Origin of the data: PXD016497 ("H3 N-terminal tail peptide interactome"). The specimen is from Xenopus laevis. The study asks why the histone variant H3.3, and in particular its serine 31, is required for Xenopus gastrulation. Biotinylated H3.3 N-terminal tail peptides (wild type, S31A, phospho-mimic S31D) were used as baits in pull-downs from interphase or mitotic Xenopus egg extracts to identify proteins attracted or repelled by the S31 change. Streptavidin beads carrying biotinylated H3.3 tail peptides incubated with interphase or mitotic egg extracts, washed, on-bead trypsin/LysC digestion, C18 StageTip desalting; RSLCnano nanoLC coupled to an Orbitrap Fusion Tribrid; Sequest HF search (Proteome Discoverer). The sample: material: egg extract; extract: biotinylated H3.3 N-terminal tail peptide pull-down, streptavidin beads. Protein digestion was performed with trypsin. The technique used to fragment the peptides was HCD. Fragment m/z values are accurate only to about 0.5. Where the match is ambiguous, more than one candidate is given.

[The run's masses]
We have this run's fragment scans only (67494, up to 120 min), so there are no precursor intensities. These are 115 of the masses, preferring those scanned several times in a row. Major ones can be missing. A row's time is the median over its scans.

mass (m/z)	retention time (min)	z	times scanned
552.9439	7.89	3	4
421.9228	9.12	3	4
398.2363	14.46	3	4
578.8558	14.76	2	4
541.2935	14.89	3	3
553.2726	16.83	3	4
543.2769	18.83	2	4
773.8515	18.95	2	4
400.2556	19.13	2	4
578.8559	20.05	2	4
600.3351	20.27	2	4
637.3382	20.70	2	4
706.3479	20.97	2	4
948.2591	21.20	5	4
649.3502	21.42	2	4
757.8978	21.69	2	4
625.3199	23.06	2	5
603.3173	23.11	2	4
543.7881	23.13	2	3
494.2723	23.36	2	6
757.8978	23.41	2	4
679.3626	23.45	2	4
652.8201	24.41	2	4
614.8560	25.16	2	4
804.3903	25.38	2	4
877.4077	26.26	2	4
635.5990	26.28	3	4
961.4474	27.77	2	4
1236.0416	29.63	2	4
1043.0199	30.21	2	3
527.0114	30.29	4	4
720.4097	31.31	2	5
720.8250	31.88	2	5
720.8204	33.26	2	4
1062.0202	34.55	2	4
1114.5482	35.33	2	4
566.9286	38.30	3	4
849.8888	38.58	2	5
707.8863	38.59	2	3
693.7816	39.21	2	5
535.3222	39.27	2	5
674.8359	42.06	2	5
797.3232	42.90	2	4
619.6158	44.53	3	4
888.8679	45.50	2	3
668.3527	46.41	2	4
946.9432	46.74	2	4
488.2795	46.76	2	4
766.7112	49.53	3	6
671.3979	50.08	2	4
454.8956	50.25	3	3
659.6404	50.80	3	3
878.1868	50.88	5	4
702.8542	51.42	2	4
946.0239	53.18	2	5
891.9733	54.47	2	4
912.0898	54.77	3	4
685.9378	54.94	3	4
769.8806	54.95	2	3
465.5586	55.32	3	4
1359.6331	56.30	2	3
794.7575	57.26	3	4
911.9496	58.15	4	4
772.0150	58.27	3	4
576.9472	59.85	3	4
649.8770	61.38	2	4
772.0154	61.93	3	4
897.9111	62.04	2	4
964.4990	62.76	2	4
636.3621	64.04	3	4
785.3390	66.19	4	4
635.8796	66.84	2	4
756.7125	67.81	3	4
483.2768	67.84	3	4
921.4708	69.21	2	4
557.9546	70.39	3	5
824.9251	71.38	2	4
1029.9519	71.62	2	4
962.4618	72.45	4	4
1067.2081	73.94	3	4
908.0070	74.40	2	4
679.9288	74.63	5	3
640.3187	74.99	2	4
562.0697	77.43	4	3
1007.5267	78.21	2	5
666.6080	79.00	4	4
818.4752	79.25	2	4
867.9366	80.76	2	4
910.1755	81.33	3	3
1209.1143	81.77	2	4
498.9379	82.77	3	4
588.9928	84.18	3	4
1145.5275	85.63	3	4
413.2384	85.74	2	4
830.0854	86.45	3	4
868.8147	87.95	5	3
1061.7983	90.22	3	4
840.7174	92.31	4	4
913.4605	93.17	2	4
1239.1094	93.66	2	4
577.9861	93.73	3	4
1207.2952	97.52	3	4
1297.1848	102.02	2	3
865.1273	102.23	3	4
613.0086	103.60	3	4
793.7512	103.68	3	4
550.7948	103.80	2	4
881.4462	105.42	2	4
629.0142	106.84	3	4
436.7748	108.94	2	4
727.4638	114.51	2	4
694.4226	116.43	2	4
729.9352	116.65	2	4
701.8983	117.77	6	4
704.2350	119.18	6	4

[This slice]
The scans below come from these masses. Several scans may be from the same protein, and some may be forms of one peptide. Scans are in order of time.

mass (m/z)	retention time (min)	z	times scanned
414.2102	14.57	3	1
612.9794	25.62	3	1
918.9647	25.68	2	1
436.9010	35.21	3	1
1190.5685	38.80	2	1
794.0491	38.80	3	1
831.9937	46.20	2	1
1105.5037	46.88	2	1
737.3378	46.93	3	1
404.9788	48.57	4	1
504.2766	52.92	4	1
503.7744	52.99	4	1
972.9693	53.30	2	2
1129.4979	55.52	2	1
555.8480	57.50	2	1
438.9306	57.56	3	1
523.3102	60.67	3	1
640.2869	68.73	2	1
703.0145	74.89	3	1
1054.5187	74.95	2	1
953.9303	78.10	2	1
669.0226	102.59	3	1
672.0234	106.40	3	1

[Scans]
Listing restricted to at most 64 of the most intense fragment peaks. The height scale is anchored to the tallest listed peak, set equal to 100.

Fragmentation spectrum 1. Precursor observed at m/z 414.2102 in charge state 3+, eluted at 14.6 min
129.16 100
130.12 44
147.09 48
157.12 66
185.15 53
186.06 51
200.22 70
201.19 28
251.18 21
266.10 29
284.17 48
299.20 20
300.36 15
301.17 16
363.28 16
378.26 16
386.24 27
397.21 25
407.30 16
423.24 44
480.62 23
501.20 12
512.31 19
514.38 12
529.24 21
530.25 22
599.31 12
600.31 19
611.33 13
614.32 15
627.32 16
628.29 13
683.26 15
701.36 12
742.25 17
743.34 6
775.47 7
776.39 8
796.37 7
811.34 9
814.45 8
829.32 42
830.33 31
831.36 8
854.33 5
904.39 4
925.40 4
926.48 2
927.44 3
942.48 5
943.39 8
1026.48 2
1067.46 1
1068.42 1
Match: LANISDDDLHK, confident, 99%
From: Arginine--tRNA ligase, cytoplasmic (rars1.S, A0A1L8GVE9)
Peak annotations: 129.16 y1-18, 157.12 a2, 185.15 b2, 147.09 y1, 284.17 y2, 829.32 y7, 266.10 y2-18, 397.21 y3, 529.24 y9^2, 299.20 b3, 512.31 y4, 742.25 y6, 627.32 y5, 614.32 b6, 811.34 y7-18, 743.34 y6+i, 942.48 y8, 925.40 y8-17, 926.48 y8-17+i

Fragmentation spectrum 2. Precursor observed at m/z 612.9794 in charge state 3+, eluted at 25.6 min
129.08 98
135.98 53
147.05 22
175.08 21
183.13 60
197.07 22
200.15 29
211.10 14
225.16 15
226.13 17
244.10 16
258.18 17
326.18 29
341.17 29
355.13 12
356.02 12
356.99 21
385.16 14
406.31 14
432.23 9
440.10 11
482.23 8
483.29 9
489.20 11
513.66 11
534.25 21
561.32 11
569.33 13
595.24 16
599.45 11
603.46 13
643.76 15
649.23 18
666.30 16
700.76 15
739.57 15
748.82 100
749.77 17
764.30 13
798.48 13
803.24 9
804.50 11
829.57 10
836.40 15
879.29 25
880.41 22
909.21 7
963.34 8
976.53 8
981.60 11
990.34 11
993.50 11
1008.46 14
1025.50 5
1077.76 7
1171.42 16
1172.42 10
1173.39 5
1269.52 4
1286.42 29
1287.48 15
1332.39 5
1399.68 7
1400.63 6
Match: KLVPLDYEDDDKTSAK, confident, 99%
From: RNA-binding protein 25 (rbm25.S, Q08B25)
Peak annotations: 748.82 y13^2, 129.08 y1-18, 135.98 Y immonium, 341.17 b3, 1286.42 y11, 200.15 y2-18, 879.29 y8, 147.05 y1, 534.25 y5, 649.23 y6, 1171.42 y10, 666.30 b6, 595.24 b10^2, 225.16 b2-17, 1287.48 y11+i, 700.76 y12^2, 1008.46 y9, 764.30 y7, 798.48 y14^2, 440.10 y8^2, 990.34 y9-18, 1172.42 y10+i, 1399.68 y12, 1400.63 y12+i, 1269.52 y11-17

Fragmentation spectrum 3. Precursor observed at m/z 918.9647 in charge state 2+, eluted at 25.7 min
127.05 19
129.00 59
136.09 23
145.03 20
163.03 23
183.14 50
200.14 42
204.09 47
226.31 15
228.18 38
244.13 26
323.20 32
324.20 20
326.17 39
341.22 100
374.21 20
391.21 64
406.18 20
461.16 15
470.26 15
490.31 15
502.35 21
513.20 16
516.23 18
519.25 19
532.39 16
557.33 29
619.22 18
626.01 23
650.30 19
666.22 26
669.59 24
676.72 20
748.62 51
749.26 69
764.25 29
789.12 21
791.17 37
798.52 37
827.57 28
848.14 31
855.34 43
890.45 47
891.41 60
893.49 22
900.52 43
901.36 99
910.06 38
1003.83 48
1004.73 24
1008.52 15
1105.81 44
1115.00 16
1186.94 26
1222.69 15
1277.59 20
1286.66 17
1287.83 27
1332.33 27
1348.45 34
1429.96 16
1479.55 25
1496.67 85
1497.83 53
The same neutral mass as scan 2, in a different charge state and at about the same time. Shared peaks include scan 2's b3, b6, y7, y9, y13^2 and y14^2.
Match: KLVPLDYEDDDKTSAK, confident, 99%
From: RNA-binding protein 25 (rbm25.S, Q08B25)
Peak annotations: 341.22 b3, 1496.67 y13, 749.26 y13^2, 129.00 y1-18, 1497.83 y13+i, 855.34 y15^2, 200.14 y2-18, 910.06 p-18^2, 798.52 y14^2, 323.20 b3-18, 764.25 y7, 666.22 b6, 136.09 Y immonium, 406.18 y4, 516.23 y5-18, 1286.66 y11 or b11-17, 1008.52 y9

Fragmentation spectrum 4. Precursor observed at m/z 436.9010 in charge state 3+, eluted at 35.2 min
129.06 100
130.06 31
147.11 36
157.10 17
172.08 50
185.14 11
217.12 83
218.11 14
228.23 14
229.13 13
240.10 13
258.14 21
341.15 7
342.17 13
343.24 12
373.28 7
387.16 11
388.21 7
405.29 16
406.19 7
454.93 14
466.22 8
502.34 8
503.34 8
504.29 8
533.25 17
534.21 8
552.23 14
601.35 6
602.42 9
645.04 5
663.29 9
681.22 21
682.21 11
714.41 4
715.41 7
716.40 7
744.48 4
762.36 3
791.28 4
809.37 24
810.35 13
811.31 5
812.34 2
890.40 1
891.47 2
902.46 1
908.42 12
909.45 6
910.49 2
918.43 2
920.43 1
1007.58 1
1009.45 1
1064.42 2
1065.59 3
Match: MIGVVKEFEEK, confident, 99%
From: Arginine--tRNA ligase, cytoplasmic (rars1.S, A0A1L8GVE9)
Peak annotations: 129.06 y1-18, 217.12 a2, 147.11 y1, 809.37 y6, 258.14 y2-18, 681.22 y5, 533.25 y9^2, 405.29 y6^2 or y3, 454.93 y7^2, 552.23 y4, 810.35 y6+i, 908.42 y7, 387.16 y3-18, 682.21 y5+i, 663.29 y5-18, 373.28 a4, 341.15 y5^2, 909.45 y7+i, 791.28 y6-18, 1064.42 y9, 1007.58 y8

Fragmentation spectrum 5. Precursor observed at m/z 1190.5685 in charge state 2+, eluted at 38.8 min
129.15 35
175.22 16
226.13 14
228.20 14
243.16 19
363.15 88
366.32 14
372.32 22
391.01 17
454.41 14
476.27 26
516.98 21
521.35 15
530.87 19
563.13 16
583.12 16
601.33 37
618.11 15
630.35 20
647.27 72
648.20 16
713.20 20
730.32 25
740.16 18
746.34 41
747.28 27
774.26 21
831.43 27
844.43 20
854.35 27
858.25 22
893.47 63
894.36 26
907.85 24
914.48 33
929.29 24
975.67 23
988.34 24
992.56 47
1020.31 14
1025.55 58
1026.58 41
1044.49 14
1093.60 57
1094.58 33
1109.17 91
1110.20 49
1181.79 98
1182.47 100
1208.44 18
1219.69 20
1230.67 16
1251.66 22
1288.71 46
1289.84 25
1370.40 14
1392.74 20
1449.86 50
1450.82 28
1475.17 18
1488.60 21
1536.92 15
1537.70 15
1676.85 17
Match: NKENDENSGPTTTVFVGNISEK, confident, 99%
From: RNA-binding protein 25 (rbm25.S, Q08B25)
Peak annotations: 1182.47 p-17^2, 1181.79 p-18^2, 363.15 y3, 647.27 y6, 893.47 y8, 1093.60 y10, 1449.86 y14, 992.56 y9, 746.34 y7, 601.33 b5, 129.15 y1-18, 1094.58 y10+i, 1450.82 y14+i, 894.36 y8+i, 476.27 y4, 730.32 b6, 988.34 b9, 372.32 b3, 1392.74 y13, 844.43 b7, 630.35 y6-17, 713.20 b6-17, 243.16 b2, 648.20 y6+i, 583.12 b5-18, 1536.92 y15, 226.13 b2-17

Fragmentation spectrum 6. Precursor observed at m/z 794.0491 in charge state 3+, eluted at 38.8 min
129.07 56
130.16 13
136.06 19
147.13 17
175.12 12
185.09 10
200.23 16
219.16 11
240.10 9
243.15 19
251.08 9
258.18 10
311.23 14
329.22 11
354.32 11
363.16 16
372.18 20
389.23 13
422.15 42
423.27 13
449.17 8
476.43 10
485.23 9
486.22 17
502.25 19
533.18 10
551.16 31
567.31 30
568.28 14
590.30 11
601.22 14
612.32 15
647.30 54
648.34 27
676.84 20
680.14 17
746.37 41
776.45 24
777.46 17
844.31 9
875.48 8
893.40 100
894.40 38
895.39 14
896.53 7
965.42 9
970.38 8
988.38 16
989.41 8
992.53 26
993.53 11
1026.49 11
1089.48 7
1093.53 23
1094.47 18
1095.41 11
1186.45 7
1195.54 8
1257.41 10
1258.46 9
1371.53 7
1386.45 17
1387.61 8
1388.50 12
The same neutral mass as scan 5, in a different charge state and at about the same time. Shared peaks include that scan's b7, b9, y3, y6, y7, y8, y9 and y10.
Match: NKENDENSGPTTTVFVGNISEK, confident, 99%
From: RNA-binding protein 25 (rbm25.S, Q08B25)
Peak annotations: 893.40 y8, 129.07 y1-18, 647.30 y6, 746.37 y7, 894.40 y8+i, 992.53 y9, 1093.53 y10, 372.18 b3, 243.15 b2, 1094.47 y10+i, 147.13 y1, 486.22 b4, 988.38 b9, 363.16 y3, 601.22 b5, 1388.50 b13, 590.30 y5, 993.53 y9+i, 258.18 y2-18, 844.31 b7, 970.38 b9-18, 989.41 b9+i, 875.48 y8-18, 1371.53 b13-17, 1186.45 b11

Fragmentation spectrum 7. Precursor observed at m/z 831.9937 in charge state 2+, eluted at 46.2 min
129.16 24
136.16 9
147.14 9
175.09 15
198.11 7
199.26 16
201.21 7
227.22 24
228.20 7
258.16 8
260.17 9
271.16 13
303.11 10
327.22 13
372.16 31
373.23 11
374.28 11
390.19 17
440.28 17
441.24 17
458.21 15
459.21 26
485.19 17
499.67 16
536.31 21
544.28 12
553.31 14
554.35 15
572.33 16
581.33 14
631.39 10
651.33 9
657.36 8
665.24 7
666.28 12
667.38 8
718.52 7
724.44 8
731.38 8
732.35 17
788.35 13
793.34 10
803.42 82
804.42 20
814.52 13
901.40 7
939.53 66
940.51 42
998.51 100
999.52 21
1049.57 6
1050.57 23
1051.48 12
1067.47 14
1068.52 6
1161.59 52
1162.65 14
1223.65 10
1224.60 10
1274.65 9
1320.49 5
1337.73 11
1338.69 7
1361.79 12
Match: LLVNGVQPPVIEEKK, probable, 90%
From: Arginine--tRNA ligase, cytoplasmic (rars1.S, A0A1L8GVE9)
Peak annotations: 803.42 b8-18, 939.53 y8, 940.51 y8+i, 227.22 b2, 129.16 y1-18, 1050.57 y9-17, 440.28 b4, 199.26 a2, 1067.47 y9, 1051.48 y9-17+i, 1337.73 y12, 1223.65 y11, 147.14 y1, 258.16 y2-17, 724.44 b7, 901.40 b9-17, 1338.69 y12+i, 1049.57 y9-18, 1068.52 y9+i

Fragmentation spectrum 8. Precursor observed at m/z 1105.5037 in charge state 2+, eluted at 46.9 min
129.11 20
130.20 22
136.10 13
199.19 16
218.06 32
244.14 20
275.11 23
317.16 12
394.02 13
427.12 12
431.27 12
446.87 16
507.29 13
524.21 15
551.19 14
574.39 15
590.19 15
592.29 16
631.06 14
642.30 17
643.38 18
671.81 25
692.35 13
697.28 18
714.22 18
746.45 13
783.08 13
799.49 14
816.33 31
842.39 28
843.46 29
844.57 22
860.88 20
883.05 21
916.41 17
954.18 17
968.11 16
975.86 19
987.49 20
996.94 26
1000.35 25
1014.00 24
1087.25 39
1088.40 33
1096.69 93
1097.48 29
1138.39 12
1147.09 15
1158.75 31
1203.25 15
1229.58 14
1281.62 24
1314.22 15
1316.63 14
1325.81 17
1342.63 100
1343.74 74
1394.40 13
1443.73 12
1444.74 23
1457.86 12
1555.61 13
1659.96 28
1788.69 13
Match: NCGFESETPSLEGLREENAK, confident, 99%
From: Arginine--tRNA ligase, cytoplasmic (rars1.S, A0A1L8GVE9)
Peak annotations: 1342.63 y12, 1096.69 p-18^2, 1343.74 y12+i, 218.06 b2 or y2, 1158.75 y10, 1659.96 y15, 842.39 y7-17, 996.94 y18^2 or b18^2, 671.81 y12^2, 275.11 b3, 129.11 y1-18, 916.41 y8, 590.19 y5, 551.19 b5, 746.45 y6, 1788.69 y16, 1443.73 y13

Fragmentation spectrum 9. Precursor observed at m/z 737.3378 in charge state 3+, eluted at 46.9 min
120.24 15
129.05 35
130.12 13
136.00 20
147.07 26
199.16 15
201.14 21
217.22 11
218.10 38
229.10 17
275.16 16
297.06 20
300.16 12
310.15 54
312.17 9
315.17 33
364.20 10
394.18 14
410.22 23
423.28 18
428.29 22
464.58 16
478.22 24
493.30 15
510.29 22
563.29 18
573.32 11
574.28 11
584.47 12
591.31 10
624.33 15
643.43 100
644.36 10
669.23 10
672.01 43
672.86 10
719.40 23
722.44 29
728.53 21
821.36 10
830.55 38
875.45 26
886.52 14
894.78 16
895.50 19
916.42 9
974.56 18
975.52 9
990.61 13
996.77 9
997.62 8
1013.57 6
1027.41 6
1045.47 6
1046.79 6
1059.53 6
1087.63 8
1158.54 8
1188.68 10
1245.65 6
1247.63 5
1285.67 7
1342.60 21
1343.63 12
Same neutral mass as scan 8, at another charge and at about the same time. The peaks in common include scan 8's b3, y8, y10, y12 and y12^2.
Match: NCGFESETPSLEGLREENAK, confident, 98%
From: Arginine--tRNA ligase, cytoplasmic (rars1.S, A0A1L8GVE9)
Peak annotations: 672.01 y12^2, 218.10 y2 or b2, 830.55 y15^2, 129.05 y1-18, 315.17 y3-17, 722.44 y13^2, 875.45 b16^2, 147.07 y1, 1342.60 y12, 201.14 y2-17 or b2-17, 275.16 b3, 894.78 y16^2, 120.24 F immonium, 1343.63 y12+i, 574.28 b11-18^2, 916.42 y8, 996.77 b18^2 or y18^2, 1158.54 y10, 1045.47 y9, 1027.41 y9-18, 1245.65 y11

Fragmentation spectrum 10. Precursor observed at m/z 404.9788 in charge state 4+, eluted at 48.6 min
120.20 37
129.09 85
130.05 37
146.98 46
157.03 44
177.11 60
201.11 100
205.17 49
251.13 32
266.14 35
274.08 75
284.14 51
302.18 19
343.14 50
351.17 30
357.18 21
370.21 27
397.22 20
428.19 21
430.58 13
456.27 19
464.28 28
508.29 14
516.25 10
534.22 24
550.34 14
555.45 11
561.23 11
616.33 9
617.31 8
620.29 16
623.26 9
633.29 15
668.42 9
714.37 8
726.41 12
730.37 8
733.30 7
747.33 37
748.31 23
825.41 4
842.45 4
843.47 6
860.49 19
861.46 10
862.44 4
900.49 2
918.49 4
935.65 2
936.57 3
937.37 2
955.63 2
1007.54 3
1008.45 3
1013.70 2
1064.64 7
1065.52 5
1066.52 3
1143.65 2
Match: VDIAGPGFINVHLHK, confident, 99%
From: Arginine--tRNA ligase, cytoplasmic (rars1.S, A0A1L8GVE9)
Peak annotations: 129.09 y1-18, 284.14 y2, 146.98 y1, 120.20 F immonium, 747.33 y6, 266.14 y2-18, 370.21 b8-18^2, 534.22 y4, 748.31 y6+i, 428.19 a5, 397.22 y3, 860.49 y7, 456.27 b5, 633.29 y5, 430.58 y7^2 or y12^3, 516.25 y4-18, 861.46 y7+i, 616.33 y5-17, 730.37 y6-17, 1064.64 y9, 843.47 y7-17, 1007.54 y8

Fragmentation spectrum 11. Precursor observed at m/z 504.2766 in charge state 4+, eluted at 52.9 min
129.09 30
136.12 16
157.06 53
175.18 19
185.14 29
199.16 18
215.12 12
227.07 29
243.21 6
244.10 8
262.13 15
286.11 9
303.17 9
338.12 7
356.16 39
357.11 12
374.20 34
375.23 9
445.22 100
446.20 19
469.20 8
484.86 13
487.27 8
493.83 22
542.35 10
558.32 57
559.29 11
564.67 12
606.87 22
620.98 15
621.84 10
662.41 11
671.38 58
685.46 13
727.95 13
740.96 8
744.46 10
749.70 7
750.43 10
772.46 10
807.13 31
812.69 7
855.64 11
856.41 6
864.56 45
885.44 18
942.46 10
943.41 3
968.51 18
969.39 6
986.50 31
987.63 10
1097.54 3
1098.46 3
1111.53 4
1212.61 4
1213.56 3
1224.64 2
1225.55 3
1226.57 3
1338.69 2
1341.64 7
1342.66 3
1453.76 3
Match: DKGRDTVLTPEELLAAQR isolated at M+2, confident, 98%
From: Arginine--tRNA ligase, cytoplasmic (rars1.S, A0A1L8GVE9)
Peak annotations: 445.22 y4, 671.38 y6, 558.32 y5, 157.06 y1-18, 356.16 y3-18, 374.20 y3, 986.50 b9, 227.07 b2-17, 606.87 b11^2, 493.83 b9^2, 446.20 y4+i, 175.18 y1, 968.51 b9-18, 885.44 b8, 620.98 y11^2, 484.86 b9-18^2, 727.95 b13^2, 357.11 y3-18+i, 564.67 y10^2 or b16-18^3, 855.64 b16^2, 662.41 b12-18^2, 559.29 y5+i, 772.46 b7, 744.46 a7, 542.35 b10^2, 987.63 b9+i, 375.23 y3+i, 286.11 y2-17, 303.17 y2, 244.10 b2, 1341.64 b12, 969.39 b9-18+i, 1212.61 b11, 1213.56 b11+i, 1342.66 b12+i

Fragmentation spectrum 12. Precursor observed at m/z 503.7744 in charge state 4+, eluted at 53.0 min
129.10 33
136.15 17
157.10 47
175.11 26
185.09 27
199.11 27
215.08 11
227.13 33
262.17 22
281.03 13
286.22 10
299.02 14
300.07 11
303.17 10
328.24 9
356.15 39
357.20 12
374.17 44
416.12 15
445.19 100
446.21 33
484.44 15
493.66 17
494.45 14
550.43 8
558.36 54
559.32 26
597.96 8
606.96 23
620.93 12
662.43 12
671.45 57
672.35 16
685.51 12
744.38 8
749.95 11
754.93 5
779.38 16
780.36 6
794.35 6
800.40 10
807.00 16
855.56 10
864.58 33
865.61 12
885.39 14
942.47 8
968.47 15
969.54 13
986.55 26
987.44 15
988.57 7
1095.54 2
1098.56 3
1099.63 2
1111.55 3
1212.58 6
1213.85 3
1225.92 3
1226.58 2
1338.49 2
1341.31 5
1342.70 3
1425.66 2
Match: DKGRDTVLTPEELLAAQR, confident, 98%
From: Arginine--tRNA ligase, cytoplasmic (rars1.S, A0A1L8GVE9)
Peak annotations: 445.19 y4, 671.45 y6, 558.36 y5, 157.10 y1-18, 374.17 y3, 227.13 b2-17, 446.21 y4+i, 175.11 y1, 986.55 b9, 559.32 y5+i, 606.96 b11^2, 493.66 b9^2, 672.35 y6+i, 987.44 b9+i, 885.39 b8, 620.93 y11^2, 662.43 b12-18^2, 800.40 y7, 855.56 b16^2, 303.17 y2, 286.22 y2-17, 597.96 b11-18^2, 744.38 a7, 1212.58 b11

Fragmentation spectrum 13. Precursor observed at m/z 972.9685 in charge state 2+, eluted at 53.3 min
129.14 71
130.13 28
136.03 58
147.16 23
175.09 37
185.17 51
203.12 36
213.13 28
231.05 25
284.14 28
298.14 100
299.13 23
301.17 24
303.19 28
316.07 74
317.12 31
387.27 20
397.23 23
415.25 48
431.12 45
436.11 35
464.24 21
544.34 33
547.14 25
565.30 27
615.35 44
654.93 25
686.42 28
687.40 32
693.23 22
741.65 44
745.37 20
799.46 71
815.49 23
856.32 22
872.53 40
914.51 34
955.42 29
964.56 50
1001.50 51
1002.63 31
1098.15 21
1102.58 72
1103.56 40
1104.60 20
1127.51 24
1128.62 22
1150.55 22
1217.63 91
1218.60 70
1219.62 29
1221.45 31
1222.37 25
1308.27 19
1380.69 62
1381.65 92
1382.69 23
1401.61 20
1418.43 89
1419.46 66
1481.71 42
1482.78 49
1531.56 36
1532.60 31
Match: SDGGFTYDTSDLAALKQR, confident, 99%
From: Arginine--tRNA ligase, cytoplasmic (rars1.S, A0A1L8GVE9)
Peak annotations: 1217.63 y11, 1102.58 y10, 799.46 y7, 1218.60 y11+i, 1380.69 y12, 136.03 Y immonium, 1001.50 y9, 431.12 y3, 741.65 y13^2, 615.35 y5, 1481.71 y13, 1103.56 y10+i, 175.09 y1, 203.12 b2, 436.11 a5, 914.51 y8, 544.34 y4, 1002.63 y9+i, 686.42 y6, 303.19 y2, 565.30 b6, 547.14 b6-18, 464.24 b5, 1401.61 b14

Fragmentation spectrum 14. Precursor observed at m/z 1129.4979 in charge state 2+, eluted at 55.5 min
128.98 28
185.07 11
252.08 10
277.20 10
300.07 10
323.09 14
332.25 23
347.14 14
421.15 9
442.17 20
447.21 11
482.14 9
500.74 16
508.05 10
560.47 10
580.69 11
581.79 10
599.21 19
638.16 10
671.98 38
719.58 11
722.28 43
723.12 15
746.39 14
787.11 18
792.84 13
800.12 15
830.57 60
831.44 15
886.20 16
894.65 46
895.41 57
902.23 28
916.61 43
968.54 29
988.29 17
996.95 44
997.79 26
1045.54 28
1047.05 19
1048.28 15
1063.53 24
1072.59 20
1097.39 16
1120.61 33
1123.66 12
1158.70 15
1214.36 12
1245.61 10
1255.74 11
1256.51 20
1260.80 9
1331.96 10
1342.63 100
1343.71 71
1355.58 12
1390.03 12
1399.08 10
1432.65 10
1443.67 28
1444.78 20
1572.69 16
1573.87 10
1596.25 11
Relative to scan 8, this peptide measures about 47.99 Da heavier. The peaks in common include that scan's y6, y8, y10, y12^2 and y13. Moved by the same mass: scan 8's b3 to 323.09, b5 to 599.21.
Match: NC(+47.98)GFESETPSLEGLREENAK, probable, 90%
From: Arginine--tRNA ligase, cytoplasmic (rars1.S, A0A1L8GVE9)
Peak annotations: 1342.63 y12 or b12, 830.57 y15^2, 895.41 y16^2, 996.95 y18^2, 722.28 y13^2, 916.61 y8, 671.98 y12^2, 1120.61 p-18^2, 968.54 y17^2, 1045.54 y9, 1443.67 y13, 332.25 y3, 1072.59 y19^2, 442.17 a4, 1444.78 y13+i, 599.21 b5, 787.11 y14^2 or a7, 1572.69 y14, 1158.70 y10, 746.39 y6, 323.09 b3, 1245.61 y11, 1573.87 y14+i

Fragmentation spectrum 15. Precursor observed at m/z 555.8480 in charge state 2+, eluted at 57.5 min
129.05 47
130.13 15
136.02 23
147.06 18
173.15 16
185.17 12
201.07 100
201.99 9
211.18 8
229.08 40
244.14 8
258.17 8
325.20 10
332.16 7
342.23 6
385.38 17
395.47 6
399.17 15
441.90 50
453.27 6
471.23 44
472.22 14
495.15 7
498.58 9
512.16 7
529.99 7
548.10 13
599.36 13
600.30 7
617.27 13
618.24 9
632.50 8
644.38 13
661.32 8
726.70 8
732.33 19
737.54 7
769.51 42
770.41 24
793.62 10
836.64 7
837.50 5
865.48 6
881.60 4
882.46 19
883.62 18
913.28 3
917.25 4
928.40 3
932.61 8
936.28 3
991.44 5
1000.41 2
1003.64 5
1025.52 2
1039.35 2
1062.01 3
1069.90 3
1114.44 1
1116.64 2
Match: DILGLKPVQK, confident, 99%
From: Arginine--tRNA ligase, cytoplasmic (rars1.S, A0A1L8GVE9)
Peak annotations: 201.07 a2, 441.90 y8^2, 129.05 y1-18, 471.23 y4, 769.51 y7, 229.08 b2, 770.41 y7+i, 882.46 y8, 147.06 y1, 385.38 y7^2, 399.17 b4, 472.22 y4+i, 599.36 y5, 498.58 y9^2, 211.18 b2-18, 258.17 y2-17, 512.16 b5, 737.54 b7, 836.64 b8, 865.48 y8-17, 342.23 b3, 453.27 y4-18

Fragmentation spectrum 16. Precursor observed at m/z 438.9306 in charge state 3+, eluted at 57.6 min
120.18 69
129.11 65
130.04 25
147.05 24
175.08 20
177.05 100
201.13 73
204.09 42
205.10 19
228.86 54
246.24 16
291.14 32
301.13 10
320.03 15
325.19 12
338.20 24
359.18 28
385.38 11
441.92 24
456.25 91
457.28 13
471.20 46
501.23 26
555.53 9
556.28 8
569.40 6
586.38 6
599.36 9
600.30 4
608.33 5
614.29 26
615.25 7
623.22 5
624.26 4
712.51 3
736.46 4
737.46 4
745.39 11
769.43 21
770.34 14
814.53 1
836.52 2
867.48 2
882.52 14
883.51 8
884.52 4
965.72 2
Against scan 15, this peptide measures about 204.09 Da heavier. Recurring here: that scan's y1, y4, y5, y7, y7^2, y8 and y8^2.
Match: GFDILGLKPVQK, confident, 99%
From: Arginine--tRNA ligase, cytoplasmic (rars1.S, A0A1L8GVE9)
Peak annotations: 177.05 a2, 120.18 F immonium, 129.11 y1-18, 471.20 y4, 359.18 b7^2, 441.92 y8^2, 147.05 y1, 769.43 y7, 320.03 b3, 882.52 y8, 385.38 y7^2, 599.36 y5, 883.51 y8+i, 600.30 y5+i, 712.51 y6

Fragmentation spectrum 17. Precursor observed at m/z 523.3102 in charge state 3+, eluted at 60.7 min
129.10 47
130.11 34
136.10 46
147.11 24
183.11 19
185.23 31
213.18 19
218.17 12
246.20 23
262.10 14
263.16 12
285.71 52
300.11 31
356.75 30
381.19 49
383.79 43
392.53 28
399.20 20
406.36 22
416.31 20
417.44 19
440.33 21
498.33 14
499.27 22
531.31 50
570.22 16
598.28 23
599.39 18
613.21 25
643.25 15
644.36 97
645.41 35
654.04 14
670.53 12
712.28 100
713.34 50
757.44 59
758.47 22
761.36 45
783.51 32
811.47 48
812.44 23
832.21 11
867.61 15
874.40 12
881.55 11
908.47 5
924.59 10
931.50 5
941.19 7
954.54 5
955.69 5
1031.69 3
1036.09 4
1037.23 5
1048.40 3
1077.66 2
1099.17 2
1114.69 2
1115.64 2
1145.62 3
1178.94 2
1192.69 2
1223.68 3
Match: VGREGVNVLLDAVVK, confident, 99%
From: Apoptosis-inducing factor 1, mitochondrial (aifm1.L, A0A1L8F6P6)
Peak annotations: 712.28 b7, 644.36 y6, 757.44 y7, 531.31 y5, 713.34 b7+i, 811.47 b8, 129.10 a2 or y1-18, 645.41 y6+i, 300.11 b6^2, 356.75 b7^2, 147.11 y1, 812.44 b8+i, 598.28 b6, 246.20 y2, 499.27 b5, 406.36 b8^2, 758.47 y7+i, 416.31 y4, 399.20 y4-17, 924.59 b9, 1223.68 b12

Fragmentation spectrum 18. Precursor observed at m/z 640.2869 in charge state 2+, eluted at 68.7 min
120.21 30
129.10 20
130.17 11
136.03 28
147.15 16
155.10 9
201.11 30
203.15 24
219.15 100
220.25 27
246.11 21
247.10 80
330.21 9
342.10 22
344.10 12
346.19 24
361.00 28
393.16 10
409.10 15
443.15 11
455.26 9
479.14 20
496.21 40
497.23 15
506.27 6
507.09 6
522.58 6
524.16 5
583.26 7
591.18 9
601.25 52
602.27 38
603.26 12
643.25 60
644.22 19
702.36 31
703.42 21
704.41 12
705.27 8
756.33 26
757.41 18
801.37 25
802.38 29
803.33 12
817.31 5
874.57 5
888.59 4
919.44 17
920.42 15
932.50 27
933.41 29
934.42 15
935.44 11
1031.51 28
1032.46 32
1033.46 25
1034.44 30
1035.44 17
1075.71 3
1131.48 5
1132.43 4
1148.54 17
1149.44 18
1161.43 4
Match: MNDYIFSFDK, confident, 99%
From: Arginine--tRNA ligase, cytoplasmic (rars1.S, A0A1L8GVE9)
Peak annotations: 643.25 y5, 496.21 y4, 1034.44 y8, 361.00 b3, 136.03 Y immonium, 756.33 y6, 246.11 b2, 129.10 y1-18, 479.14 y4-17, 644.22 y5+i, 1148.54 y9, 919.44 y7, 1035.44 y8+i, 147.15 y1, 409.10 y3, 497.23 y4+i, 344.10 b3-17, 506.27 b4-18, 1131.48 y9-17, 524.16 b4, 1132.43 y9-17+i

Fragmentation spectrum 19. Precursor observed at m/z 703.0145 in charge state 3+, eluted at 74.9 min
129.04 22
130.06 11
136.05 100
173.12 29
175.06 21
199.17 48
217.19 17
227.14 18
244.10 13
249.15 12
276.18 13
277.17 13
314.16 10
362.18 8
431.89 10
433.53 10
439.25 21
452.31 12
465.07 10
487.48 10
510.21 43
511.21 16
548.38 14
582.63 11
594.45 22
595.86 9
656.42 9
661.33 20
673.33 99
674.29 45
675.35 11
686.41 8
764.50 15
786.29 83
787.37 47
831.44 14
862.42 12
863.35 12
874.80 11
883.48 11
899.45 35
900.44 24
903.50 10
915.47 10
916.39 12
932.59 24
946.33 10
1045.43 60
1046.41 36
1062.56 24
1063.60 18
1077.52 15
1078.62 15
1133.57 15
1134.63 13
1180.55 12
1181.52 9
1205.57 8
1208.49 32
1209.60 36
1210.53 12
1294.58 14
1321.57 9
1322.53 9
Match: MLDDRGNTAAYLLYAYTR, confident, 99%
From: Arginine--tRNA ligase, cytoplasmic (rars1.S, A0A1L8GVE9)
Peak annotations: 136.05 Y immonium, 673.33 y5, 786.29 y6, 1045.43 b10, 787.37 y6+i, 674.29 y5+i, 510.21 y4, 1046.41 b10+i, 899.45 y7, 1208.49 b11, 1062.56 y8, 900.44 y7+i, 175.06 y1, 439.25 y3, 661.33 b12^2, 227.14 b2-18, 1063.60 y8+i, 217.19 a2, 511.21 y4+i, 1133.57 y9, 276.18 y2, 1134.63 y9+i, 916.39 b16^2, 452.31 b8^2, 874.80 y15^2, 903.50 b8, 1321.57 b12, 595.86 b11-18^2, 1322.53 b12+i

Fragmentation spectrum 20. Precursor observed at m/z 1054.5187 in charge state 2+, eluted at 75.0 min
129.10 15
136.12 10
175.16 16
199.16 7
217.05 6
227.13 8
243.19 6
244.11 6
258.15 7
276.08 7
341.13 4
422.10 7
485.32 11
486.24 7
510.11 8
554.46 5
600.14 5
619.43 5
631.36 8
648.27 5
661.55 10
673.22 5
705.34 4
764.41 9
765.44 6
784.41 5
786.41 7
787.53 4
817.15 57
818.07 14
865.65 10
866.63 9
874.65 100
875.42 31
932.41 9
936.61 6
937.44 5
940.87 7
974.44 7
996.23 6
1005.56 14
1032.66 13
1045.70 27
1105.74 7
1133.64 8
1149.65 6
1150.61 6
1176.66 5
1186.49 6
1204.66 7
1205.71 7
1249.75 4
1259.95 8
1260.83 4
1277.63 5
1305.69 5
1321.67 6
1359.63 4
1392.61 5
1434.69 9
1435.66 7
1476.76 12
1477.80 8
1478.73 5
Match: MLDDRGNTAAYLLYAYTR isolated at M+1, confident, 99%
From: Arginine--tRNA ligase, cytoplasmic (rars1.S, A0A1L8GVE9)
Peak annotations: 874.65 y15^2, 817.15 y14^2, 175.16 y1, 1476.76 y13, 136.12 Y immonium, 865.65 y15-18^2, 661.55 b12^2, 932.41 y16^2, 1434.69 b13, 510.11 y4, 1477.80 y13+i, 631.36 b5, 227.13 b2-18, 1133.64 y9, 258.15 y2-18, 786.41 y6, 1435.66 b13+i, 1204.66 y10, 276.08 y2, 974.44 b9, 1321.67 b12, 673.22 y5, 1305.69 y11, 784.41 b7-18, 787.53 y6+i

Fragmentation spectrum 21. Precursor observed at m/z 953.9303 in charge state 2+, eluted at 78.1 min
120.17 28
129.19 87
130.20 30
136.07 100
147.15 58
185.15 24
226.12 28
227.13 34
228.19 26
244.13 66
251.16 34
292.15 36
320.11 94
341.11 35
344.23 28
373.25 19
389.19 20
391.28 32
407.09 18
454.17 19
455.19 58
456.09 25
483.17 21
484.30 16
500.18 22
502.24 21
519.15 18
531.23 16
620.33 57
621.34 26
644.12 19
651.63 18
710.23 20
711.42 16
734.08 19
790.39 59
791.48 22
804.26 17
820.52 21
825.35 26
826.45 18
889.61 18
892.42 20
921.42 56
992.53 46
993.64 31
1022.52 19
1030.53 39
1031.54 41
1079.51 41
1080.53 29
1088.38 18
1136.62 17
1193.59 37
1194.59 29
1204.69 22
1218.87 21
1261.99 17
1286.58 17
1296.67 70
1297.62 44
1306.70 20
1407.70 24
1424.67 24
Match: FGDYQCNSAMGITQMLK, confident, 99%
From: Arginine--tRNA ligase, cytoplasmic (rars1.S, A0A1L8GVE9)
Peak annotations: 136.07 Y immonium, 320.11 b3, 129.19 y1-18, 1296.67 y12, 790.39 y7, 455.19 a4, 147.15 y1, 620.33 y5, 921.42 y8, 992.53 y9, 1297.62 y12+i, 1079.51 y10, 1193.59 y11, 292.15 a3, 391.28 y3, 993.64 y9+i, 1194.59 y11+i, 1080.53 y10+i, 621.34 y5+i, 1424.67 y13, 1407.70 y13-17, 791.48 y7+i, 502.24 y4-17, 483.17 b4, 373.25 y3-18, 519.15 y4, 531.23 y10-18^2

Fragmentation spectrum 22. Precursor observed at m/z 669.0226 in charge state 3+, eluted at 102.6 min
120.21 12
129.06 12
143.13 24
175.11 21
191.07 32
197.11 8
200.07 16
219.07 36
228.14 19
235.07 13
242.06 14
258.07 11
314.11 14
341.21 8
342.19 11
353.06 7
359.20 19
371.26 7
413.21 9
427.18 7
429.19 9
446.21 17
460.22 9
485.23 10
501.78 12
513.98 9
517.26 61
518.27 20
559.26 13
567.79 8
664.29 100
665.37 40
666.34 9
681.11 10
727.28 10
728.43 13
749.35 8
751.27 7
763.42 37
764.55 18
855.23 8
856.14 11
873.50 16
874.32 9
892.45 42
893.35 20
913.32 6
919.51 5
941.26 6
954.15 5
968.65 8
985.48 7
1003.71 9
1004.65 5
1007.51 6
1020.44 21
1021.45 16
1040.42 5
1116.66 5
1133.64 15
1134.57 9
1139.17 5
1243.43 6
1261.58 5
Match: SMININAQLQEVFGTAIR, confident, 99%
From: Arginine--tRNA ligase, cytoplasmic (rars1.S, A0A1L8GVE9)
Peak annotations: 664.29 y6, 517.26 y5, 892.45 y8, 665.37 y6+i, 763.42 y7, 219.07 b2, 191.07 a2, 1020.44 y9, 175.11 y1, 518.27 y5+i, 893.35 y8+i, 359.20 y3, 764.55 y7+i, 446.21 b4, 1021.45 y9+i, 1133.64 y10, 314.11 b3-18, 559.26 b5, 501.78 y9-18^2, 342.19 y3-17, 727.28 b7-17, 460.22 y4, 429.19 b4-17, 1134.57 y10+i, 567.79 y10^2, 341.21 y3-18, 985.48 b9, 1261.58 y11, 1116.66 y10-17

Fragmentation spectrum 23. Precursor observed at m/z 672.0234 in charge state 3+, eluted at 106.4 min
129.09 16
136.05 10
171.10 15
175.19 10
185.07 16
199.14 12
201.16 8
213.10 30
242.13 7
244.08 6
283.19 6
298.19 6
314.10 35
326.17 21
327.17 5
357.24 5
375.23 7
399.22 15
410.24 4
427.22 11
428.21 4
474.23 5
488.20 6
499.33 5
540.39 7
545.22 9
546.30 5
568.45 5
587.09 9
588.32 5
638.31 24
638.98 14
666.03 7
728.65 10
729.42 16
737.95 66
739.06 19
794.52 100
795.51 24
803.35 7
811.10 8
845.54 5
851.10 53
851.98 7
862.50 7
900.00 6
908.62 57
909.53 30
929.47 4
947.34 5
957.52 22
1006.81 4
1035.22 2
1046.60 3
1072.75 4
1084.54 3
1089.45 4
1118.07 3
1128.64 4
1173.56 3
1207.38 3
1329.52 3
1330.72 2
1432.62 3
Match: TPDIIQAWNLICEVSRR, confident, 99%
From: Arginine--tRNA ligase, cytoplasmic (rars1.S, A0A1L8GVE9)
Peak annotations: 794.52 y13^2, 737.95 y12^2, 908.62 y15^2, 851.10 y14^2, 314.10 b3, 638.31 y10^2, 326.17 y8^3, 399.22 a4, 171.10 a2, 199.14 b2, 427.22 b4, 175.19 y1, 545.22 y9^2, 375.23 y6^2, 540.39 b5, 862.50 y7, 488.20 y8^2, 499.33 y4-18, 1089.45 y9

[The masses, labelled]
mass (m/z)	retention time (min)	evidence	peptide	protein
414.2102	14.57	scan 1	LANISDDDLHK	rars1.S
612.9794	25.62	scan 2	KLVPLDYEDDDKTSAK	rbm25.S
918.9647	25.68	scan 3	KLVPLDYEDDDKTSAK	rbm25.S
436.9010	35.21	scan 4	MIGVVKEFEEK	rars1.S
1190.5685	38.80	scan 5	NKENDENSGPTTTVFVGNISEK	rbm25.S
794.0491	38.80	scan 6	NKENDENSGPTTTVFVGNISEK	rbm25.S
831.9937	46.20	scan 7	LLVNGVQPPVIEEKK	rars1.S
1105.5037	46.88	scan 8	NCGFESETPSLEGLREENAK	rars1.S
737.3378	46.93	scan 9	NCGFESETPSLEGLREENAK	rars1.S
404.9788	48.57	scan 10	VDIAGPGFINVHLHK	rars1.S
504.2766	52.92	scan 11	DKGRDTVLTPEELLAAQR isolated at M+2	rars1.S
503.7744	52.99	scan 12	DKGRDTVLTPEELLAAQR	rars1.S
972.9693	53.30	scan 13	SDGGFTYDTSDLAALKQR	rars1.S
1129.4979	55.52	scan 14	NC(+47.98)GFESETPSLEGLREENAK	rars1.S
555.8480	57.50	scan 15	DILGLKPVQK	rars1.S
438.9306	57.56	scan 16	GFDILGLKPVQK	rars1.S
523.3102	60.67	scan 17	VGREGVNVLLDAVVK	aifm1.L
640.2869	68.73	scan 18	MNDYIFSFDK	rars1.S
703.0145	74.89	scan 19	MLDDRGNTAAYLLYAYTR	rars1.S
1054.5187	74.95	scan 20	MLDDRGNTAAYLLYAYTR isolated at M+1	rars1.S
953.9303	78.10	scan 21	FGDYQCNSAMGITQMLK	rars1.S
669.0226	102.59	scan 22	SMININAQLQEVFGTAIR	rars1.S
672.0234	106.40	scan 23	TPDIIQAWNLICEVSRR	rars1.S

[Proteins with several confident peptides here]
- Scans 1, 4, 7, 8, 9, 10, 11, 12, 13, 14, 15, 16, 18, 19, 20, 21, 22 and 23: 14 peptides of Arginine--tRNA ligase, cytoplasmic (rars1.S, A0A1L8GVE9). These scans cover residues 31-50, 72-89, 110-126, 154-168, 178-192, 301-317, 342-352, 378-395, 479-496, 513-540, 547-557 and 648-659 of its 660 residues.
- Scans 2, 3, 5 and 6: 2 peptides of RNA-binding protein 25 (rbm25.S, Q08B25). These scans cover residues 74-95 and 682-697 of its 814 residues.